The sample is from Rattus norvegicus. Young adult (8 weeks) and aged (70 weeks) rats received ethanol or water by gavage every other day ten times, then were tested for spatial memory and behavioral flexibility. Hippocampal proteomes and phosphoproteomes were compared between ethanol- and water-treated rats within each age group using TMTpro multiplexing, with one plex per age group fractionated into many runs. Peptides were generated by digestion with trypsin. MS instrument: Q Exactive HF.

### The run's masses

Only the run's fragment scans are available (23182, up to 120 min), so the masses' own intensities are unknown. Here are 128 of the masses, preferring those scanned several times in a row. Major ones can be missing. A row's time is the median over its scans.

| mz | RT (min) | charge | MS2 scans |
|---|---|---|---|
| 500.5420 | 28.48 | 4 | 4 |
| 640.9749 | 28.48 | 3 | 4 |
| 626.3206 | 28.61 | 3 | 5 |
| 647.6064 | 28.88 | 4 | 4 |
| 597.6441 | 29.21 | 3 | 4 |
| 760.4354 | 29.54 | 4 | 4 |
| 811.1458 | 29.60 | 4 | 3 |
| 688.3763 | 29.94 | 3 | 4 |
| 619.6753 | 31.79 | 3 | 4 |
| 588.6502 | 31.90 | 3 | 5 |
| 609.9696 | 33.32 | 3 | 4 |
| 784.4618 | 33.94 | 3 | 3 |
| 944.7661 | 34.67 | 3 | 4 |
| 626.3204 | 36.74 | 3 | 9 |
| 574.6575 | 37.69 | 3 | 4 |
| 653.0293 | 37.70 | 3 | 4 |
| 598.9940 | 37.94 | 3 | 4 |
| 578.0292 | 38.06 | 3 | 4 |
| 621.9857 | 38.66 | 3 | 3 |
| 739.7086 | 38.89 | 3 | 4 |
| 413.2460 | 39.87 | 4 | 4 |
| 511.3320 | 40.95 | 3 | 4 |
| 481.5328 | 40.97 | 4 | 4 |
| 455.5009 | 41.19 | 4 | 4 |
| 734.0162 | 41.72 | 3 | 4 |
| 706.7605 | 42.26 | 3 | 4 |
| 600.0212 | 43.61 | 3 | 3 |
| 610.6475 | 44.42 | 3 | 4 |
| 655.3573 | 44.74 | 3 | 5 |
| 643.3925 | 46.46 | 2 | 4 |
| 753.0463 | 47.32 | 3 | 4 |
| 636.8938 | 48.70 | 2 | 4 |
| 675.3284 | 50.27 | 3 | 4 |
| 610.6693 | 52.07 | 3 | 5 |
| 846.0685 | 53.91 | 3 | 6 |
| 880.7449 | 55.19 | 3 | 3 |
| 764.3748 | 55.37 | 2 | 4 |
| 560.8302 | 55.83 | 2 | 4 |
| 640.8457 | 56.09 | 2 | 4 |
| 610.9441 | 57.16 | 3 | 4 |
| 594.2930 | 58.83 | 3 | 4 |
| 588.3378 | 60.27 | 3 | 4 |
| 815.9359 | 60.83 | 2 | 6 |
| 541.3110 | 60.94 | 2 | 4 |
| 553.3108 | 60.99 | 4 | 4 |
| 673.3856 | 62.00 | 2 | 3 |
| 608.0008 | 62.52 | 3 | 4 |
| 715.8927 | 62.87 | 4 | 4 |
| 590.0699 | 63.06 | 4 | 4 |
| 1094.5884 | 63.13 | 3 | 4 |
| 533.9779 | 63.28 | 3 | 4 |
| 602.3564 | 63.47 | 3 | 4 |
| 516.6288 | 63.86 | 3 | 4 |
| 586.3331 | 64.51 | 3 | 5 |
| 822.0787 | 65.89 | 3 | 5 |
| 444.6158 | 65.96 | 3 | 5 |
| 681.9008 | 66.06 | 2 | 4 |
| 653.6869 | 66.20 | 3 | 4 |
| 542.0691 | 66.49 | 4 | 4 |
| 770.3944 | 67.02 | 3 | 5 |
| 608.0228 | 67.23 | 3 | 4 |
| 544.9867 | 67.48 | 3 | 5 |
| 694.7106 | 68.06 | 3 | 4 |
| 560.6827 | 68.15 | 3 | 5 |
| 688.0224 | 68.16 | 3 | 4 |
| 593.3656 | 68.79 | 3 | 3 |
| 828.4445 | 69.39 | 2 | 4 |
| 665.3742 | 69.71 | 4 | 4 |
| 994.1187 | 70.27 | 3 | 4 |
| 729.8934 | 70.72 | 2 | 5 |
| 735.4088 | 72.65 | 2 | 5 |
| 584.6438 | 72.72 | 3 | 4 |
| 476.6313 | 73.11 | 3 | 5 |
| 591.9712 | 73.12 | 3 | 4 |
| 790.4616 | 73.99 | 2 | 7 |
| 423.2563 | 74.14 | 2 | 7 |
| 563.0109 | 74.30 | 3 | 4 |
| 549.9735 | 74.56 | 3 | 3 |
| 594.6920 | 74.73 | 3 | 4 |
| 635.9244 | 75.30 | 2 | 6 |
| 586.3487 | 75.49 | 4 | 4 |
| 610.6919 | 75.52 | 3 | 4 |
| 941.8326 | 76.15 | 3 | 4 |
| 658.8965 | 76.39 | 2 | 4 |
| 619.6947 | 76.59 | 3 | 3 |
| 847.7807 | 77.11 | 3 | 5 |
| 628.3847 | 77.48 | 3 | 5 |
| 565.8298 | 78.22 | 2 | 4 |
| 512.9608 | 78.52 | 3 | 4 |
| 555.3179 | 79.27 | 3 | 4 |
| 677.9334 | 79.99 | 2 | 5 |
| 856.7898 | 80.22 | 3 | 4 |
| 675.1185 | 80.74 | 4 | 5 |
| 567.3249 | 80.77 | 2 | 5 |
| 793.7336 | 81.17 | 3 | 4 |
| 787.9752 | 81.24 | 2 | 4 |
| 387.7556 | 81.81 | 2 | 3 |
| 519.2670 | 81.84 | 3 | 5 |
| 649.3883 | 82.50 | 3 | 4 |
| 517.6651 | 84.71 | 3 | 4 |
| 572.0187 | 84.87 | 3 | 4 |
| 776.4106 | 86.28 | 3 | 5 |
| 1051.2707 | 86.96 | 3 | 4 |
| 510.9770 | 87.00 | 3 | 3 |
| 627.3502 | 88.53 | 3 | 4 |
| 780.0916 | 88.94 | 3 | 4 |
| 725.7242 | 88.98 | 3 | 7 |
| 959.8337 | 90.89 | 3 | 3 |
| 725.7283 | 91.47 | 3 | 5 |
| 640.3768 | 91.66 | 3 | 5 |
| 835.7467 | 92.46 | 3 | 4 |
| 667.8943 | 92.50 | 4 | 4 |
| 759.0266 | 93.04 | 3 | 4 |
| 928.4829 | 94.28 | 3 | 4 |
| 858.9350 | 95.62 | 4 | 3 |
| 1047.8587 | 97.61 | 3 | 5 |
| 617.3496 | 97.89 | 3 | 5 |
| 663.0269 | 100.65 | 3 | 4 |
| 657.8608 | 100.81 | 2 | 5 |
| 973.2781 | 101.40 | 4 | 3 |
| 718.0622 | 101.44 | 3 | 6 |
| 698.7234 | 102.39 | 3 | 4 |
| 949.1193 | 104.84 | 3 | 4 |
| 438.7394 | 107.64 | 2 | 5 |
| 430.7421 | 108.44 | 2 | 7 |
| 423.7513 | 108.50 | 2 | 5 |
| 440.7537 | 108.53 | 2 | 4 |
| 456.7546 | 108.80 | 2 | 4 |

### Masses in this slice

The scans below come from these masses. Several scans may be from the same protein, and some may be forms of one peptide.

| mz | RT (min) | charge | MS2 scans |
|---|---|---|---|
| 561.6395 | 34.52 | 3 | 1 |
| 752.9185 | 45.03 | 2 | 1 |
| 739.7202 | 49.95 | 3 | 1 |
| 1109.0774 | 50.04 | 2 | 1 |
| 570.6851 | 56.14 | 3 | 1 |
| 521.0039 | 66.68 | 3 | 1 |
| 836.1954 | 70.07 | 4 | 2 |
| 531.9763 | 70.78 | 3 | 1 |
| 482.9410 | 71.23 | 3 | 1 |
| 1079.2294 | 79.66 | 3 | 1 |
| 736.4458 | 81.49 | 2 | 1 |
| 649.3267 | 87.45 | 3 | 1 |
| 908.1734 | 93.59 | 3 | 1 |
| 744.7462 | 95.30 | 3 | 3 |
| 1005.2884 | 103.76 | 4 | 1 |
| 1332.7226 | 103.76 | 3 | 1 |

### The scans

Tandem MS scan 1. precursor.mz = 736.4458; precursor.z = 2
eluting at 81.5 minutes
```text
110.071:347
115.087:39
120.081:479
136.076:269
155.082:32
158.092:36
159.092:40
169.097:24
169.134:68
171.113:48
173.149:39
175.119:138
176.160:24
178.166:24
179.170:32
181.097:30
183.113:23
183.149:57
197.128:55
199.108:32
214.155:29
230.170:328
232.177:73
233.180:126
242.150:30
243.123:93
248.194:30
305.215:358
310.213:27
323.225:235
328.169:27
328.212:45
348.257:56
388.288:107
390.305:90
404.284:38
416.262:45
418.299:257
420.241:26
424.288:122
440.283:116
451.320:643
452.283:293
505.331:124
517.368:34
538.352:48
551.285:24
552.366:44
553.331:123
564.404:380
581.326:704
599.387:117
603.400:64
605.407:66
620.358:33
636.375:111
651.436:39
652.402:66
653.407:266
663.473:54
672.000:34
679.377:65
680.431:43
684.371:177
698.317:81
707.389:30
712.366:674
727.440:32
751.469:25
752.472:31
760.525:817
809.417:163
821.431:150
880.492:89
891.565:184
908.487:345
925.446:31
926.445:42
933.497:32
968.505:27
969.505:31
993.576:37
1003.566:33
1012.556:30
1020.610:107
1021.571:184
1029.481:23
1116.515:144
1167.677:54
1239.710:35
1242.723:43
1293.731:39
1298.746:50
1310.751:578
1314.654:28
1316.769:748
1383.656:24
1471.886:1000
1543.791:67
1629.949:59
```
Top hit: (tmtpro)-FEMPVLK(tmtpro)
Certainty: 99%
Peak assignments: 1471.886 is parent; 760.525 is y4; 581.326 is b2; 712.366 is b3; 451.320 is y1; 120.081 is imm F; 564.404 is y2; 305.215 is intact tag; 908.487 is b5; 452.283 is b1; 1021.571 is b6; 891.565 is y5; 684.371 is a3; 809.417 is b4; 553.331 is a2; 424.288 is a1; 1020.610 is y6; 880.492 is a5; 169.134 is int. PV-28; 197.128 is int. PV; 663.473 is y3; 993.576 is a6; 1003.566 is b6-18; 727.440 is parent-18(2+); 328.169 is int. MPV; 310.213 is int. PVL

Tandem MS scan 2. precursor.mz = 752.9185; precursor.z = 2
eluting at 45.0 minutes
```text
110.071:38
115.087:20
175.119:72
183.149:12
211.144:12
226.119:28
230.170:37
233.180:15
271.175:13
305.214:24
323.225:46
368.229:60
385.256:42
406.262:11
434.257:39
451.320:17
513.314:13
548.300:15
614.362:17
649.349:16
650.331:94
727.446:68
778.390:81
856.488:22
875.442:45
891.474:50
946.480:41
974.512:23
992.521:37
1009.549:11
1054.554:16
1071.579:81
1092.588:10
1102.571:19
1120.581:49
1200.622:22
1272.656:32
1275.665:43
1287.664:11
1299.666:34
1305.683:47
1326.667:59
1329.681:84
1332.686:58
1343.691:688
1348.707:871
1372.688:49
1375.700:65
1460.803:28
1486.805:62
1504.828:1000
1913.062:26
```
Top hit: (tmtpro)-ENTELTQPLR
Certainty: 99%
Peak assignments: 1504.828 is parent; 1071.579 is y9; 778.390 is b4; 175.119 is y1; 727.446 is y6; 368.229 is y3-17; 891.474 is b5; 1120.581 is b7; 385.256 is y3; 434.257 is b1; 992.521 is b6; 305.214 is intact tag; 974.512 is b6-18; 856.488 is y7; 1102.571 is b7-18; 614.362 is y5; 1054.554 is y9-17; 649.349 is b3; 548.300 is b2; 271.175 is y2-17; 513.314 is y4; 406.262 is a1; 1092.588 is a7

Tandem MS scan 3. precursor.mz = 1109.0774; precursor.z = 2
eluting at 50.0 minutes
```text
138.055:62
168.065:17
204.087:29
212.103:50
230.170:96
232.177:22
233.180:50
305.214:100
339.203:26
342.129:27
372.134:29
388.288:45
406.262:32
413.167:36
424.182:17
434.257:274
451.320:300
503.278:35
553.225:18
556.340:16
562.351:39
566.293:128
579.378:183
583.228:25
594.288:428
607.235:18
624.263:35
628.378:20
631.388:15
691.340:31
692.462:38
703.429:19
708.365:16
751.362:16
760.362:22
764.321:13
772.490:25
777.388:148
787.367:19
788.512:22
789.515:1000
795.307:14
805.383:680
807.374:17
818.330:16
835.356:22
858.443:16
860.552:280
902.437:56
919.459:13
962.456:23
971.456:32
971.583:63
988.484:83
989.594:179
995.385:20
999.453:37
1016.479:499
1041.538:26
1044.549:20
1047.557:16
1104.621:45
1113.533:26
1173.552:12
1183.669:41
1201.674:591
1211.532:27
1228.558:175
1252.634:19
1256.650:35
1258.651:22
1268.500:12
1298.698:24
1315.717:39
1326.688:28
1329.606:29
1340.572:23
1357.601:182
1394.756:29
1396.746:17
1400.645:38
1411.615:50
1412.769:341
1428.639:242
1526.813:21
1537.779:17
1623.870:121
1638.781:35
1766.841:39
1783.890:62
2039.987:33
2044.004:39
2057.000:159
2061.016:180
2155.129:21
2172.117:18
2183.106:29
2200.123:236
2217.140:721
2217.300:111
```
Top hit: (tmtpro)-EC(cam)PNPNPDEAPLQK(tmtpro)
Certainty: 99%
Peak assignments: 789.515 is y4; 2217.140 is parent; 805.383 is b4; 1201.674 is y8; 1016.479 is b6; 594.288 is b2; 1412.769 is y10; 451.320 is y1; 860.552 is y5; 434.257 is b1; 1428.639 is b10; 579.378 is y2; 1357.601 is b9; 989.594 is y6; 1228.558 is b8; 777.388 is a4; 566.293 is a2; 1623.870 is y12; 305.214 is intact tag; 988.484 is a6; 971.583 is y6-18; 1783.890 is y13; 902.437 is b5; 212.103 is int. PN; 1411.615 is b10-17; 1104.621 is y7; 1183.669 is y8-18; 562.351 is y2-17; 1766.841 is b13; 1315.717 is y9; 692.462 is y3; 1400.645 is a10; 999.453 is b6-17; 413.167 is int. PDEA; 1638.781 is b12; 624.263 is int. PNPDEA; 406.262 is a1; 691.340 is b3; 1394.756 is y10-18; 372.134 is int. C(cam)PN; 1329.606 is a9; 342.129 is int. PDE; 1211.532 is b8-17; 339.203 is int. PLQ; 1113.533 is b7; 772.490 is y4-17; 1298.698 is y9-17; 1340.572 is b9-17; 1526.813 is y11; 787.367 is b4-18; 553.225 is int. PNPDE; 424.182 is int. PNPD

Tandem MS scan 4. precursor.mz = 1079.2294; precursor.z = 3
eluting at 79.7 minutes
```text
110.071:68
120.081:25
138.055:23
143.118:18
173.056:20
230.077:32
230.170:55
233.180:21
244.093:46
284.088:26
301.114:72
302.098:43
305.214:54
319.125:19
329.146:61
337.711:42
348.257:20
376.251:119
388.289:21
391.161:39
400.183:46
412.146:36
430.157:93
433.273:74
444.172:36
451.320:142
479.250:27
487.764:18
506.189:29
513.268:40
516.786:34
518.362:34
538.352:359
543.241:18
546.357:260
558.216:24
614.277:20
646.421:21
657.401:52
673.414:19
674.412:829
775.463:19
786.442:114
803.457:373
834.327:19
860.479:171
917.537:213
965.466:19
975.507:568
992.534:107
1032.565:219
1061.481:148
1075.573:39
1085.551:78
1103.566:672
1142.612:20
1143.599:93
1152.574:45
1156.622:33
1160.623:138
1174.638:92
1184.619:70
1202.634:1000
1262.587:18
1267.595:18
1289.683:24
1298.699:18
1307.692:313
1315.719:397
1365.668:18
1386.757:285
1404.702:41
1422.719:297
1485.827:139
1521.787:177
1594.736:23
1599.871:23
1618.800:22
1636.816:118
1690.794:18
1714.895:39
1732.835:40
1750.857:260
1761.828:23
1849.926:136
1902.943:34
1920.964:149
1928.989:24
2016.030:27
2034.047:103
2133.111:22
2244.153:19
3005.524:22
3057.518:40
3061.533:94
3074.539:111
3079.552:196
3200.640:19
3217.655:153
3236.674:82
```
Top hit: (tmtpro)-AGLQEGDQVLAVNDVDFQDIEHSK(tmtpro)
Certainty: 99%
Peak assignments: 1202.634 is b9; 674.412 is b4; 1103.566 is b8; 975.507 is b7; 1315.719 is b10; 803.457 is b5; 538.352 is y2; 1307.692 is y8; 1422.719 is y9; 1386.757 is b11; 1750.857 is y12; 546.357 is b3; 1032.565 is y6; 917.537 is y5; 1521.787 is y10; 860.479 is b6; 1920.964 is y14; 451.320 is y1; 1485.827 is b12; 1160.623 is y7; 1849.926 is y13; 376.251 is b1; 1636.816 is y11; 786.442 is y4-18; 2034.047 is y15; 1143.599 is y7-17; 430.157 is int. QEGD; 1174.638 is a9; 1085.551 is b8-18; 433.273 is b2; 301.114 is int. GDQ; 1184.619 is b9-18; 110.071 is imm H; 329.146 is int. VND; 305.214 is intact tag; 657.401 is y3-18; 244.093 is int. DQ; 400.183 is int. GDQV; 302.098 is int. EGD; 1404.702 is y9-18; 1732.835 is y12-18; 1714.895 is b14; 1075.573 is a8; 391.161 is int. DFQ; 444.172 is int. NDVD; 1902.943 is y14-18; 518.362 is a3; 516.786 is y6(2+); 230.077 is int. ND; 506.189 is int. DFQD; 2016.030 is y15-18; 284.088 is int. EGD-18; 120.081 is imm F; 1289.683 is y8-18; 1928.989 is b16; 1599.871 is b13; 1618.800 is y11-18; 2133.111 is y16; 646.421 is a4; 173.056 is int. GD; 1142.612 is y7-18; 348.257 is a1; 775.463 is a5; 2244.153 is y17-17; 1298.699 is b10-17

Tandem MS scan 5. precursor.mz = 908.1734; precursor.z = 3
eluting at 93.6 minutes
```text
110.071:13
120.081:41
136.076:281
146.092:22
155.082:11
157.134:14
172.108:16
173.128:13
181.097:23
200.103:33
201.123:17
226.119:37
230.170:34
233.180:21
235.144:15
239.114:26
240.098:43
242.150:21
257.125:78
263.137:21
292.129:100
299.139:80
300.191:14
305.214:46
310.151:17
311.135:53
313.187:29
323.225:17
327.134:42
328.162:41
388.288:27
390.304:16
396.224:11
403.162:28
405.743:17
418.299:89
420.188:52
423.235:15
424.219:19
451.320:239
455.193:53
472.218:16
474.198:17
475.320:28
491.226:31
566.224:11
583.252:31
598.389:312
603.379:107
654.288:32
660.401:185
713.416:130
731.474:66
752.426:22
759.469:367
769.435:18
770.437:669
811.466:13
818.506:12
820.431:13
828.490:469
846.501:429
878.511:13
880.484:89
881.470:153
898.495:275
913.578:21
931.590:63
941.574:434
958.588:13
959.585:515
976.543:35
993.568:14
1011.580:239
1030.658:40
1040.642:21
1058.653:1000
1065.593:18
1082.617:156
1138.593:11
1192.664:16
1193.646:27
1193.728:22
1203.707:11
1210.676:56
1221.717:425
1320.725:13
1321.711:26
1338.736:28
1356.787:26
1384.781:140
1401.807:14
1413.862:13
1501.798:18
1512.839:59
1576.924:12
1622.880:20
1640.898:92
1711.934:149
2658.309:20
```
Top hit: (tmtpro)-LGQGVSLVYYQQALQGDFK(tmtpro)
Certainty: 99%
Peak assignments: 1058.653 is b8; 770.437 is y4; 959.585 is b7; 828.490 is b6-18; 941.574 is b7-18; 846.501 is b6; 1221.717 is b9; 759.469 is b5; 598.389 is y2; 136.076 is imm Y; 898.495 is y5; 451.320 is y1; 1011.580 is y6; 660.401 is b4; 1082.617 is y7; 881.470 is y5-17; 1711.934 is b13; 1384.781 is b10; 713.416 is y3; 603.379 is b3; 292.129 is int. YQ; 1640.898 is b12; 418.299 is b1; 880.484 is y5-18; 299.139 is int. YY-28; 257.125 is int. QQ; 731.474 is a5; 931.590 is a7; 1512.839 is b11; 1210.676 is y8; 455.193 is int. YYQ; 420.188 is int. YQQ; 305.214 is intact tag; 327.134 is int. YY; 328.162 is int. QQA; 120.081 is imm F; 1030.658 is a8; 200.103 is int. QA; 491.226 is int. YQQA; 583.252 is int. YYQQ; 313.187 is int. QAL; 475.320 is b2; 1338.736 is y9; 1193.646 is y8-17; 1321.711 is y9-17; 1356.787 is a10; 1193.728 is a9; 752.426 is y4-18; 1040.642 is b8-18; 242.150 is int. LQ; 263.137 is int. VY; 1622.880 is b12-18; 1501.798 is y10; 1065.593 is y7-17; 201.123 is int. SL; 172.108 is int. QA-28; 390.304 is a1; 1192.664 is y8-18; 235.144 is int. VY-28; 300.191 is int. VSL; 993.568 is y6-18; 1320.725 is y9-18; 173.128 is int. SL-28; 818.506 is a6; 1203.707 is b9-18

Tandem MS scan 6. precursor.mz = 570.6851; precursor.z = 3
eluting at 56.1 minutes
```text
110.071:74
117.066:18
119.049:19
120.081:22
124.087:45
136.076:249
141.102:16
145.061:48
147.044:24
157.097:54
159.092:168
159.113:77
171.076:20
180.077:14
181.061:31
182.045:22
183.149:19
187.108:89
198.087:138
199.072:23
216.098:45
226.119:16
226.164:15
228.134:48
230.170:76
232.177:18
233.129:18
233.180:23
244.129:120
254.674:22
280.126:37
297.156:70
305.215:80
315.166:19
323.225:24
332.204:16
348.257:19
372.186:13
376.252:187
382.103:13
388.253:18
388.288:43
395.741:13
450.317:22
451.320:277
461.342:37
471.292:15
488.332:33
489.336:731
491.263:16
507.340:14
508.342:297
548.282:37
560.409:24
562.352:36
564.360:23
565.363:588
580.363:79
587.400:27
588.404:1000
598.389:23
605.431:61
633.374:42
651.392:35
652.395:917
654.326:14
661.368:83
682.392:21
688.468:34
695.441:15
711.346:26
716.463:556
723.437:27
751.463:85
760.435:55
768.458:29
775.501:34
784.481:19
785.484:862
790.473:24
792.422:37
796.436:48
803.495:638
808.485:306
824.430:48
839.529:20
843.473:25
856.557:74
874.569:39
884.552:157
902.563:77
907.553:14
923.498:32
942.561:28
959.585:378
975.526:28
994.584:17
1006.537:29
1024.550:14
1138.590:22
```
Top hit: (tmtpro)-AIVQSVGVSGGK(tmtpro)
Certainty: 99%
Peak assignments: 588.404 is b3; 652.395 is y4; 785.484 is b5-18; 489.336 is b2; 803.495 is b5; 565.363 is y3; 716.463 is b4; 959.585 is b7; 808.485 is y6; 508.342 is y2; 451.320 is y1; 376.252 is b1; 884.552 is b6-18; 198.087 is int. QS-18; 244.129 is int. SVG; 187.108 is int. SV; 751.463 is y5; 305.215 is intact tag; 159.113 is int. SV-28; 902.563 is b6; 297.156 is int. VQS-18; 157.097 is int. VG; 228.134 is int. VQ; 145.061 is int. SG; 216.098 is int. QS; 874.569 is a6; 461.342 is a2; 775.501 is a5; 688.468 is a4; 942.561 is b7-17; 790.473 is y6-18; 560.409 is a3; 254.674 is y2(2+); 348.257 is a1; 315.166 is int. VQS; 117.066 is int. SG-28; 994.584 is y8; 226.119 is int. SVG-18; 226.164 is y1(2+); 907.553 is y7; 395.741 is y6-18(2+); 372.186 is int. QSVG

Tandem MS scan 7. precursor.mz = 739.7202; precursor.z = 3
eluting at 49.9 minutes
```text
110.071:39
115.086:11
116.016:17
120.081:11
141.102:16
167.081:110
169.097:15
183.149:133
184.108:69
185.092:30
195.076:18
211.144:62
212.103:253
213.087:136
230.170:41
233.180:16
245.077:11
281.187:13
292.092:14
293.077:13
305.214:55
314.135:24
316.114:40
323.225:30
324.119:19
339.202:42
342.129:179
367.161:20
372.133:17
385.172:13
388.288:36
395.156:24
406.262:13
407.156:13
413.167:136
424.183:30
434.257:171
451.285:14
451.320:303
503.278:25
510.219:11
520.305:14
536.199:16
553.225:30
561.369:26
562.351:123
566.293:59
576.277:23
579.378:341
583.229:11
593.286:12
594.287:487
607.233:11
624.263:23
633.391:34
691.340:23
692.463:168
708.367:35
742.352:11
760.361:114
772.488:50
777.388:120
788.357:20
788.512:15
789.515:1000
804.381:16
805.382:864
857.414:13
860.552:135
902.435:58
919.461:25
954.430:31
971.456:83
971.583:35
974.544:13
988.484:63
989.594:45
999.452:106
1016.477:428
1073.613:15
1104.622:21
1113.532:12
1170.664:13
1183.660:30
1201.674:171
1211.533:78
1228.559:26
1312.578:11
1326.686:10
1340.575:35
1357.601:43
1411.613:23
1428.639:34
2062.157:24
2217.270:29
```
Same neutral mass as scan 3, in a different charge state and at about the same time. The peaks in common include scan 3's y1, y2, y3, y4, y5, y6, y7 and y8.
Top hit: (tmtpro)-EC(cam)PNPNPDEAPLQK(tmtpro)
Certainty: 99%
Peak assignments: 789.515 is y4; 805.382 is b4; 594.287 is b2; 1016.477 is b6; 579.378 is y2; 451.320 is y1; 212.103 is int. PN; 342.129 is int. PDE; 434.257 is b1; 1201.674 is y8; 692.463 is y3; 413.167 is int. PDEA; 213.087 is int. PD; 860.552 is y5; 183.149 is int. PL-28; 562.351 is y2-17; 777.388 is a4; 999.452 is b6-17; 1211.533 is b8-17; 184.108 is int. PN-28; 988.484 is a6; 211.144 is int. PL; 566.293 is a2; 902.435 is b5; 305.214 is intact tag; 772.488 is y4-17; 989.594 is y6; 1357.601 is b9; 339.202 is int. PLQ; 316.114 is int. DEA; 971.583 is y6-18; 1340.575 is b9-17; 1428.639 is b10; 424.183 is int. PNPD; 185.092 is int. PD-28; 1183.660 is y8-18; 553.225 is int. PNPDE; 561.369 is y2-18; 1228.559 is b8; 624.263 is int. PNPDEA; 1411.613 is b10-17; 691.340 is b3; 576.277 is b2-18; 1104.622 is y7; 788.357 is b4-17; 324.119 is int. PDE-18; 372.133 is int. C(cam)PN; 141.102 is int. AP-28; 169.097 is int. AP; 406.262 is a1; 1113.532 is b7; 245.077 is int. DE; 510.219 is int. PDEAP

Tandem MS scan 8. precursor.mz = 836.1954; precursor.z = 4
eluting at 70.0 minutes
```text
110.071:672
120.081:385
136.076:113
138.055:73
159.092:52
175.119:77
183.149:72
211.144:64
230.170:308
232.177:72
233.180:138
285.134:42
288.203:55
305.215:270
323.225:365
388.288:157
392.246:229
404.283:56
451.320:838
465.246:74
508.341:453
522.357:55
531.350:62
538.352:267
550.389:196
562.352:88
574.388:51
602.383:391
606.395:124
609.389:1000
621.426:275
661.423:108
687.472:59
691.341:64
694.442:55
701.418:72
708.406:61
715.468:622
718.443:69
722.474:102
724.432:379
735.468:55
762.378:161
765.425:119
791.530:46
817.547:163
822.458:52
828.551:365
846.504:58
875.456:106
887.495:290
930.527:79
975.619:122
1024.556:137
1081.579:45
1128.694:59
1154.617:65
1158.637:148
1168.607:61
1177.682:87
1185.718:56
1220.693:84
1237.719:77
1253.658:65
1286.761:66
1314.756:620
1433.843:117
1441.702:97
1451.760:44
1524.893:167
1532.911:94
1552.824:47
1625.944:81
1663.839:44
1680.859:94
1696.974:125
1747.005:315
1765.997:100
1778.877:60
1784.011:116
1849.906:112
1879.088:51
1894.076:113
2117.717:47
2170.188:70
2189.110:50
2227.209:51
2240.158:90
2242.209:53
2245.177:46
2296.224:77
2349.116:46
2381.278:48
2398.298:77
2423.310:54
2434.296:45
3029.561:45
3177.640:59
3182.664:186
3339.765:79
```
Top hit: no confident match

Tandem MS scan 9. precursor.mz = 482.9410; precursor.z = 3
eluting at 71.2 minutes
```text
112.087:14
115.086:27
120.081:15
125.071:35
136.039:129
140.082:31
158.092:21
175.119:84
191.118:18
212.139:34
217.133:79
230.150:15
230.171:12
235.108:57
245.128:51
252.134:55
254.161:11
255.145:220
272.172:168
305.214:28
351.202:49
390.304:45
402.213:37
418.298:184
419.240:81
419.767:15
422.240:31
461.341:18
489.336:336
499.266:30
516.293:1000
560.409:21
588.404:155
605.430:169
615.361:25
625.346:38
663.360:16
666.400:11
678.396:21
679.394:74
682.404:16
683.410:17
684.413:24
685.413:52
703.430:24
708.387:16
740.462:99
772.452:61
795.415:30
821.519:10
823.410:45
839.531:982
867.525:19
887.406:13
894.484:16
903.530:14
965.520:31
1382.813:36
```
Top hit: no confident match

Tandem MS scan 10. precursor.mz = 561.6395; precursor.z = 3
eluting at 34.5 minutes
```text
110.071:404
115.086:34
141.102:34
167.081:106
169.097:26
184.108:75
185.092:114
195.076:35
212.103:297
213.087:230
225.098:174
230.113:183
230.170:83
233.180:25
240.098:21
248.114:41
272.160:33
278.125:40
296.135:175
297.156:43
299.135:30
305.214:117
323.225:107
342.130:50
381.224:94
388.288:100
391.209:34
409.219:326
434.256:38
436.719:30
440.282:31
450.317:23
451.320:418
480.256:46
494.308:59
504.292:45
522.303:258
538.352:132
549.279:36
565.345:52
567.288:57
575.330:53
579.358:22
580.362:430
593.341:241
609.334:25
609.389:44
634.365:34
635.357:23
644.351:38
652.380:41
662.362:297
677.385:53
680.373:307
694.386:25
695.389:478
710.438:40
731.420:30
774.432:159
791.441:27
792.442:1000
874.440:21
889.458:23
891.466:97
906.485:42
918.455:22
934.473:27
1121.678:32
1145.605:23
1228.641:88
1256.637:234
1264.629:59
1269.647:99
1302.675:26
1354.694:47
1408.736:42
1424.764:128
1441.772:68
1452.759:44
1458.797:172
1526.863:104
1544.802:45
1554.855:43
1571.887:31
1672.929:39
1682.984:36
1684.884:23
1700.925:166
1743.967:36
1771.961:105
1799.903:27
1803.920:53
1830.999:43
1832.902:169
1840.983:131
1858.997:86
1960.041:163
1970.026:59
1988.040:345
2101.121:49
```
Top hit: HSAILASPNPDEK(tmtpro)
Certainty: 99%
Peak assignments: 792.442 is y4; 695.389 is y3; 580.362 is y2; 451.320 is y1; 110.071 is imm H; 409.219 is b4; 680.373 is b7; 212.103 is int. PN; 662.362 is b7-18; 522.303 is b5; 593.341 is b6; 213.087 is int. PD; 296.135 is b3; 225.098 is b2; 774.432 is y4-18; 305.214 is intact tag; 185.092 is int. SP; 167.081 is int. SP-18; 891.466 is b9; 381.224 is a4; 184.108 is int. PN-28; 494.308 is a5; 575.330 is b6-18; 677.385 is y3-18; 565.345 is a6; 342.130 is int. PDE; 504.292 is b5-18; 906.485 is y5; 652.380 is a7; 278.125 is b3-18; 391.209 is b4-18; 272.160 is int. SAI; 299.135 is int. SPN; 694.386 is y10(2+); 889.458 is y5-17; 874.440 is b9-17

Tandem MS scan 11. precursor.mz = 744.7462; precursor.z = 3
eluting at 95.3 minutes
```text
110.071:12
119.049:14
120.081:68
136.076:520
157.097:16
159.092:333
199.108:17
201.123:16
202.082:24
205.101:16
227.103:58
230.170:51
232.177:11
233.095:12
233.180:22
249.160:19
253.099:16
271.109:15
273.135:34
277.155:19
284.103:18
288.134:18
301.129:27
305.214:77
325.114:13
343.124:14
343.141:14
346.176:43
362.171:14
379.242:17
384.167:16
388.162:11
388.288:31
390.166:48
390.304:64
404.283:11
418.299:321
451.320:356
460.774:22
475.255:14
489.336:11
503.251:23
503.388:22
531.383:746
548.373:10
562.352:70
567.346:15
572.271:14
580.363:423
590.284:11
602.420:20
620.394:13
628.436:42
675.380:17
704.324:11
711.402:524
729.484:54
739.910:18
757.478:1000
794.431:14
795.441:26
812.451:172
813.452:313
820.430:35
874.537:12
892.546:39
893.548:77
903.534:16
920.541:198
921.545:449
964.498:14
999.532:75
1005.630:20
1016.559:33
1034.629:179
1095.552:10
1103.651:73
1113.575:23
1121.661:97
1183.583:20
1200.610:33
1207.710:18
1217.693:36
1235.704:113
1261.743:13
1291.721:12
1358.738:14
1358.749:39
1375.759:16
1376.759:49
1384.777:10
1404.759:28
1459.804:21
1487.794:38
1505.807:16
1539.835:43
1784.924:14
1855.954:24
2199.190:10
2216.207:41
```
Top hit: (tmtpro)-ILPEYLSNWTMEK(tmtpro)
Certainty: 99%
Peak assignments: 757.478 is b4; 531.383 is b2; 711.402 is y3; 136.076 is imm Y; 580.363 is y2; 451.320 is y1; 159.092 is imm W; 418.299 is b1; 920.541 is b5; 812.451 is y4; 305.214 is intact tag; 562.352 is y2-18; 390.304 is a1; 227.103 is int. PE; 729.484 is a4; 390.166 is int. PEY; 628.436 is b3; 892.546 is a5; 273.135 is int. NW-28; 301.129 is int. NW; 202.082 is int. SN; 503.251 is int. LPEY; 503.388 is a2; 249.160 is int. YL-28; 277.155 is int. YL; 288.134 is int. WT; 199.108 is int. PE-28; 205.101 is int. TM-28; 201.123 is int. LS; 233.095 is int. TM; 388.162 is int. SNW; 590.284 is int. PEYLS; 704.324 is int. PEYLSN; 1095.552 is y6-17

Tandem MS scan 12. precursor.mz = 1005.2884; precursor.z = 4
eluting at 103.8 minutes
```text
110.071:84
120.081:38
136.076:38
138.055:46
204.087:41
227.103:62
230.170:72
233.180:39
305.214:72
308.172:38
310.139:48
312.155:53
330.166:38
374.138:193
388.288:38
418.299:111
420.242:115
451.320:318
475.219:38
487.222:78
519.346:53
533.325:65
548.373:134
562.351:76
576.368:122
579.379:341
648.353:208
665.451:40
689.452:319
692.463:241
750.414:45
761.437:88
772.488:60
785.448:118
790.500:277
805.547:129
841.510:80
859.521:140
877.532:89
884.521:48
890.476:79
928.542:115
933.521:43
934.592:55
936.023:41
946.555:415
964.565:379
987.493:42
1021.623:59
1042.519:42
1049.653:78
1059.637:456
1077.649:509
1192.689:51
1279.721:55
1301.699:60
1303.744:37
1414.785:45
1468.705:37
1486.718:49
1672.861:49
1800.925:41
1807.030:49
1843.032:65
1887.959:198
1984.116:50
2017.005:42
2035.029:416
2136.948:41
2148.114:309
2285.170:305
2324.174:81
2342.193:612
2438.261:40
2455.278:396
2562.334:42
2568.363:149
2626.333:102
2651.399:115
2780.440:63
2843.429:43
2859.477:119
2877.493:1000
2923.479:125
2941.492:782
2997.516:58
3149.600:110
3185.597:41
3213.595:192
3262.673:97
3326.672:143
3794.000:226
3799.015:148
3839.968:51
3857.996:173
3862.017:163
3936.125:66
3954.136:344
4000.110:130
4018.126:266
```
Top hit: (tmtpro)-LTGLTSSIPEM(ox)ILGHLFSQEELSGNSELIQK(tmtpro) and a sodium ion in place of a proton (+21.982 Da), position not fixed by the fragments
Certainty: 90%
Peak assignments: 2877.493 is y23-64; 2941.492 is y23; 2342.193 is y18; 1077.649 is b8; 1059.637 is b8-18; 2035.029 is y15; 946.555 is b7-18; 2455.278 is y19; 964.565 is b7; 579.379 is y2; 689.452 is b4; 451.320 is y1; 2148.114 is y16; 2285.170 is y17; 790.500 is b5; 4018.126 is parent; 692.463 is y3; 1887.959 is y14; 374.138 is int. PEM(ox); 3213.595 is b27; 2568.363 is y20; 3326.672 is b28; 859.521 is b6-18; 548.373 is a3; 805.547 is y4; 2923.479 is y23-18; 576.368 is b3; 2651.399 is y21-64; 418.299 is b1; 3149.600 is b27-64; 2626.333 is b21; 3262.673 is b28-64; 877.532 is b6; 110.071 is imm H; 2324.174 is y18-18; 1049.653 is a8; 487.222 is int. IPEM(ox); 562.351 is y2-17; 305.214 is intact tag; 2780.440 is y22-64; 227.103 is int. PE; 772.488 is b5-18; 1021.623 is y6; 2997.516 is b25; 1279.721 is y9; 934.592 is y5; 312.155 is int. ELS-18; 519.346 is b2; 1192.689 is y8; 1984.116 is b16; 1672.861 is y12; 1807.030 is b15-64; 2562.334 is b21-64; 2017.005 is y15-18; 1800.925 is y13; 3185.597 is a27; 936.023 is b15(2+); 2438.261 is y19-17; 120.081 is imm F; 308.172 is int. LGH; 330.166 is int. ELS; 1303.744 is b10

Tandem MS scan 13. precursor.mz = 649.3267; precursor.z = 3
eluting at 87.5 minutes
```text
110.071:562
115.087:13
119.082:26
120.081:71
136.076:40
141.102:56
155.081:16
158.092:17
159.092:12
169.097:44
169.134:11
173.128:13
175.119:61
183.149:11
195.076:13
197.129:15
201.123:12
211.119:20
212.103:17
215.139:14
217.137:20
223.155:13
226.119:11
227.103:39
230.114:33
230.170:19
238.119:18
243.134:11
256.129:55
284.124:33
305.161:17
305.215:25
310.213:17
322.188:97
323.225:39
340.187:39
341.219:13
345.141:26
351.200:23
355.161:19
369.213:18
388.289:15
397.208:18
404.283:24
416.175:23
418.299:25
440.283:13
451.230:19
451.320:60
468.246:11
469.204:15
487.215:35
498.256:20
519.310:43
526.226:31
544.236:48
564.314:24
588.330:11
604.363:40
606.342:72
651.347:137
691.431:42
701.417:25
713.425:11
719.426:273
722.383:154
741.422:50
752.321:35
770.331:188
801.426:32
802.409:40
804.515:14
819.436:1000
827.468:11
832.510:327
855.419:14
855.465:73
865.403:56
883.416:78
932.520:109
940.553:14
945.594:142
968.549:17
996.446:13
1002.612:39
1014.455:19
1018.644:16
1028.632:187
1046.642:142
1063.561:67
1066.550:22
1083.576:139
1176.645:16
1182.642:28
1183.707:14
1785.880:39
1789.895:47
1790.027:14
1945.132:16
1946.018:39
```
Top hit: TQDAAGPELMLPASIEFR
Certainty: 99%
Peak assignments: 819.436 is y7; 770.331 is b8; 722.383 is y6; 651.347 is y5; 932.520 is y8; 322.188 is y2; 883.416 is b9; 120.081 is imm F; 1063.561 is y9; 175.119 is y1; 141.102 is int. PA-28; 865.403 is b9-18; 256.129 is int. PAS; 544.236 is b6; 169.097 is int. PA; 802.409 is y7-17; 227.103 is int. PE; 340.187 is int. PEL; 752.321 is b8-18; 487.215 is b5; 230.114 is b2; 284.124 is int. GPE; 801.426 is y15(2+); 526.226 is b6-18; 345.141 is b3; 564.314 is y4; 416.175 is b4; 498.256 is int. PASIE; 451.230 is y3; 1014.455 is b10; 355.161 is int. AGPE; 238.119 is int. PAS-18; 369.213 is int. LPAS; 397.208 is int. GPEL; 158.092 is y1-17; 212.103 is b2-18; 305.161 is y2-17; 155.081 is int. GP; 1176.645 is y10; 469.204 is b5-18; 215.139 is int. EL-28; 855.419 is a9; 173.128 is int. SI-28; 996.446 is b10-18; 201.123 is int. SI; 243.134 is int. EL; 226.119 is y3(2+)

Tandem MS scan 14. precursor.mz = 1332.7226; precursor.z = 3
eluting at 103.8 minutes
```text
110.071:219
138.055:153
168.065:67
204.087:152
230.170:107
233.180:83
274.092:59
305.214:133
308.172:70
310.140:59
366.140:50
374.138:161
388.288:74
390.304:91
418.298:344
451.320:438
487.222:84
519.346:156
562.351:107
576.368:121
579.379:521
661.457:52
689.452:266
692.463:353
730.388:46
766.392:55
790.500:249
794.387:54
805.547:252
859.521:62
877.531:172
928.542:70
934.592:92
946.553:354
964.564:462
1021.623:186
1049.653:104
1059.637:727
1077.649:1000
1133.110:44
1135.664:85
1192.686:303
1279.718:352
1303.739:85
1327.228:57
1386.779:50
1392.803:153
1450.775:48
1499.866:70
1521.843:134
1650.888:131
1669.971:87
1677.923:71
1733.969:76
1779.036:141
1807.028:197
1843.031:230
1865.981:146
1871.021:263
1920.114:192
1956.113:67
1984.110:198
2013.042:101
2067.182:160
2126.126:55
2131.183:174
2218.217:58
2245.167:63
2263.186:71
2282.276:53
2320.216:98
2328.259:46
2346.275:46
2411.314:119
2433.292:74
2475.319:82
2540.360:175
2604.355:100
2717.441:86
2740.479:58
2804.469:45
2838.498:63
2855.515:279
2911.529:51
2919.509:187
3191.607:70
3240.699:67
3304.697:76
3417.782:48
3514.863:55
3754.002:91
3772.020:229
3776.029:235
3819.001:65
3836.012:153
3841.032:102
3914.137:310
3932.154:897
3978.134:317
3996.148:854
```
Relative to scan 12, this peptide measures about 21.98 Da lighter. Shared peaks include that scan's y1, y2, y3, y4, y5, y6, y8 and y9. Moved by the same mass: that scan's b21 to 2604.355, b27 to 3191.607, b28 to 3304.697, y12 to 1650.888, y14 to 1865.981.
Top hit: (tmtpro)-LTGLTSSIPEM(ox)ILGHLFSQEELSGNSELIQK(tmtpro)
Certainty: 99%
Peak assignments: 1077.649 is b8; 3996.148 is parent; 1059.637 is b8-18; 579.379 is y2; 964.564 is b7; 451.320 is y1; 946.553 is b7-18; 692.463 is y3; 1279.718 is y9; 418.298 is b1; 1192.686 is y8; 2855.515 is y23-64; 689.452 is b4; 1871.021 is b15; 805.547 is y4; 790.500 is b5; 1843.031 is a15; 110.071 is imm H; 1984.110 is b16; 1807.028 is b15-64; 1920.114 is b16-64; 2919.509 is y23; 1021.623 is y6; 2540.360 is b21-64; 2131.183 is b17; 877.531 is b6; 374.138 is int. PEM(ox); 2067.182 is b17-64; 519.346 is b2; 1392.803 is y10; 1865.981 is y14; 1521.843 is y11; 305.214 is intact tag; 1650.888 is y12; 576.368 is b3; 2411.314 is b20-64; 562.351 is y2-17; 1049.653 is a8; 2013.042 is y15; 2604.355 is b21; 2320.216 is y18; 934.592 is y5; 390.304 is a1; 1669.971 is b14-64; 2717.441 is b22; 1303.739 is b10; 1135.664 is y7; 487.222 is int. IPEM(ox); 2475.319 is b20; 3304.697 is b28; 1733.969 is b14; 2433.292 is y19; 2263.186 is y17; 3191.607 is b27; 1499.866 is b12-64; 308.172 is int. LGH; 1956.113 is a16; 3240.699 is b28-64; 2245.167 is y17-18; 859.521 is b6-18; 2218.217 is b18; 2740.479 is b23-64; 2126.126 is y16; 3514.863 is y30-64; 2282.276 is b19-64; 661.457 is a4; 2911.529 is b25-64; 1386.779 is b11-64; 1450.775 is b11; 3417.782 is b29; 2346.275 is b19; 2328.259 is b19-18; 2804.469 is b23

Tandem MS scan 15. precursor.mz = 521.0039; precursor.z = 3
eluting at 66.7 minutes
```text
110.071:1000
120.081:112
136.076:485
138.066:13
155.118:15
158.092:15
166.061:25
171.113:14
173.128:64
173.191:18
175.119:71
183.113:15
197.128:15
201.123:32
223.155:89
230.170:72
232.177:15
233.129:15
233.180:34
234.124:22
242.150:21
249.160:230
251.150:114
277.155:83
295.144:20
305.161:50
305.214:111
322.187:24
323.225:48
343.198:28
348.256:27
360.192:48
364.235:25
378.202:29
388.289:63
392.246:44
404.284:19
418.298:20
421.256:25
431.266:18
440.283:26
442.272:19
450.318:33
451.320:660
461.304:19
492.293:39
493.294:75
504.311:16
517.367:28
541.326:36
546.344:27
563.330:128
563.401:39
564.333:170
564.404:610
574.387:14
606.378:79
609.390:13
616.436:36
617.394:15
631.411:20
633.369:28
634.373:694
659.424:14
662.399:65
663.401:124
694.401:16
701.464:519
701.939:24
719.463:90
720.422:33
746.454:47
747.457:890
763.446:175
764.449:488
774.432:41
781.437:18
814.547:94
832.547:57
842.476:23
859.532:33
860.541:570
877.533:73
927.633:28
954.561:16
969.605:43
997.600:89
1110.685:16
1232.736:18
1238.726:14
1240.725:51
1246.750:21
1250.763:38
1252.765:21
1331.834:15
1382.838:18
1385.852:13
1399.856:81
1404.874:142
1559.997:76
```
Top hit: (tmtpro)-SELLLHLK(tmtpro)
Certainty: 99%
Peak assignments: 110.071 is imm H; 747.457 is b4; 634.373 is b3; 451.320 is y1; 564.404 is y2; 860.541 is b5; 701.464 is y3; 251.150 is int. LH; 305.214 is intact tag; 814.547 is y4; 719.463 is a4; 997.600 is b6; 223.155 is int. LH-28; 606.378 is a3; 493.294 is a2; 832.547 is a5; 392.246 is b1; 969.605 is a6; 927.633 is y5; 364.235 is int. LLH; 1110.685 is b7

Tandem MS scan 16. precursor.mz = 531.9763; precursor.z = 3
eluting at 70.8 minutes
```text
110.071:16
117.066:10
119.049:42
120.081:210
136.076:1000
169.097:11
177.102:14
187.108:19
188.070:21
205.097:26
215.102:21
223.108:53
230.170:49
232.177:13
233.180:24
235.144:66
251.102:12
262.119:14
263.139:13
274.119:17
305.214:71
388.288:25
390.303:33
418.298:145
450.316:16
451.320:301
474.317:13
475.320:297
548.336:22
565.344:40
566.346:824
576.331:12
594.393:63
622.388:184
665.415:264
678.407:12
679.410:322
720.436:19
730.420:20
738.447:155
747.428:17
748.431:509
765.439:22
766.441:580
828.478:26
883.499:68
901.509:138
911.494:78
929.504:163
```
Top hit: (tmtpro)-LGFGSYVDK(tmtpro)
Certainty: 99%
Peak assignments: 136.076 is imm Y; 566.346 is y2; 766.441 is b5; 748.431 is b5-18; 679.410 is b4; 451.320 is y1; 475.320 is b2; 665.415 is y3; 120.081 is imm F; 622.388 is b3; 929.504 is b6; 738.447 is a5; 418.298 is b1; 901.509 is a6; 911.494 is b6-18; 305.214 is intact tag; 235.144 is int. YV-28; 594.393 is a3; 223.108 is int. SY-28; 390.303 is a1; 205.097 is int. GF; 828.478 is y4; 548.336 is y2-18; 215.102 is int. VD; 187.108 is int. VD-28; 262.119 is int. GFG; 177.102 is int. GF-28; 263.139 is int. YV; 251.102 is int. SY

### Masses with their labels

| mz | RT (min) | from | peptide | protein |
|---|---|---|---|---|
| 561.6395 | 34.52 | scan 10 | HSAILASPNPDEK(tmtpro) | Stx1a |
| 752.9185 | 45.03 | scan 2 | (tmtpro)-ENTELTQPLR | Afdn |
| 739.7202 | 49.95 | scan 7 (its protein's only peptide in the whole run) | (tmtpro)-EC(cam)PNPNPDEAPLQK(tmtpro) | Sema7a (rests on one peptide) |
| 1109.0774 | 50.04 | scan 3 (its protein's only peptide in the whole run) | (tmtpro)-EC(cam)PNPNPDEAPLQK(tmtpro) | Sema7a (rests on one peptide) |
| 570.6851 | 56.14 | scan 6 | (tmtpro)-AIVQSVGVSGGK(tmtpro) | Aifm1 |
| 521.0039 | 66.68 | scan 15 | (tmtpro)-SELLLHLK(tmtpro) | Rassf2 |
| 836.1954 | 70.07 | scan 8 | unknown | - |
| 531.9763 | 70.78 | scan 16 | (tmtpro)-LGFGSYVDK(tmtpro) | Itgb8 |
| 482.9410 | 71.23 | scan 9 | unknown | - |
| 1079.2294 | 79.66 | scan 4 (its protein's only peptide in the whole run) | (tmtpro)-AGLQEGDQVLAVNDVDFQDIEHSK(tmtpro) | Pdzd11 (rests on one peptide) |
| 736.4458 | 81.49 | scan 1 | (tmtpro)-FEMPVLK(tmtpro) | Rassf2 |
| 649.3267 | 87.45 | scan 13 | TQDAAGPELMLPASIEFR | Afdn |
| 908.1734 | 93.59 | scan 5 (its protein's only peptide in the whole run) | (tmtpro)-LGQGVSLVYYQQALQGDFK(tmtpro) | Jam2 (rests on one peptide) |
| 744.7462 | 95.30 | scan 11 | (tmtpro)-ILPEYLSNWTMEK(tmtpro) | Aifm1 |
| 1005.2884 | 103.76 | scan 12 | (tmtpro)-LTGLTSSIPEM(ox)ILGHLFSQEELSGNSELIQK(tmtpro), carrying a sodium ion in place of a proton (+21.982 Da) at an undetermined site | Ndrg2 |
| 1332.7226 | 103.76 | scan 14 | (tmtpro)-LTGLTSSIPEM(ox)ILGHLFSQEELSGNSELIQK(tmtpro) | Ndrg2 |

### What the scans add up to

- Scans 1 and 15: 2 peptides of Ras association domain-containing protein 2 (Rassf2, Q3B7D5). These scans cover residues 21-28 and 278-284 of its 326 residues.
- Scans 2 and 13: 2 peptides of Afadin (Afdn, O35889). These scans cover residues 591-608 and 1000-1009 of its 1829 residues.
- Scans 6 and 11: 2 peptides of Apoptosis-inducing factor 1, mitochondrial (Aifm1, Q9JM53). These scans cover residues 342-354 and 366-377 of its 612 residues.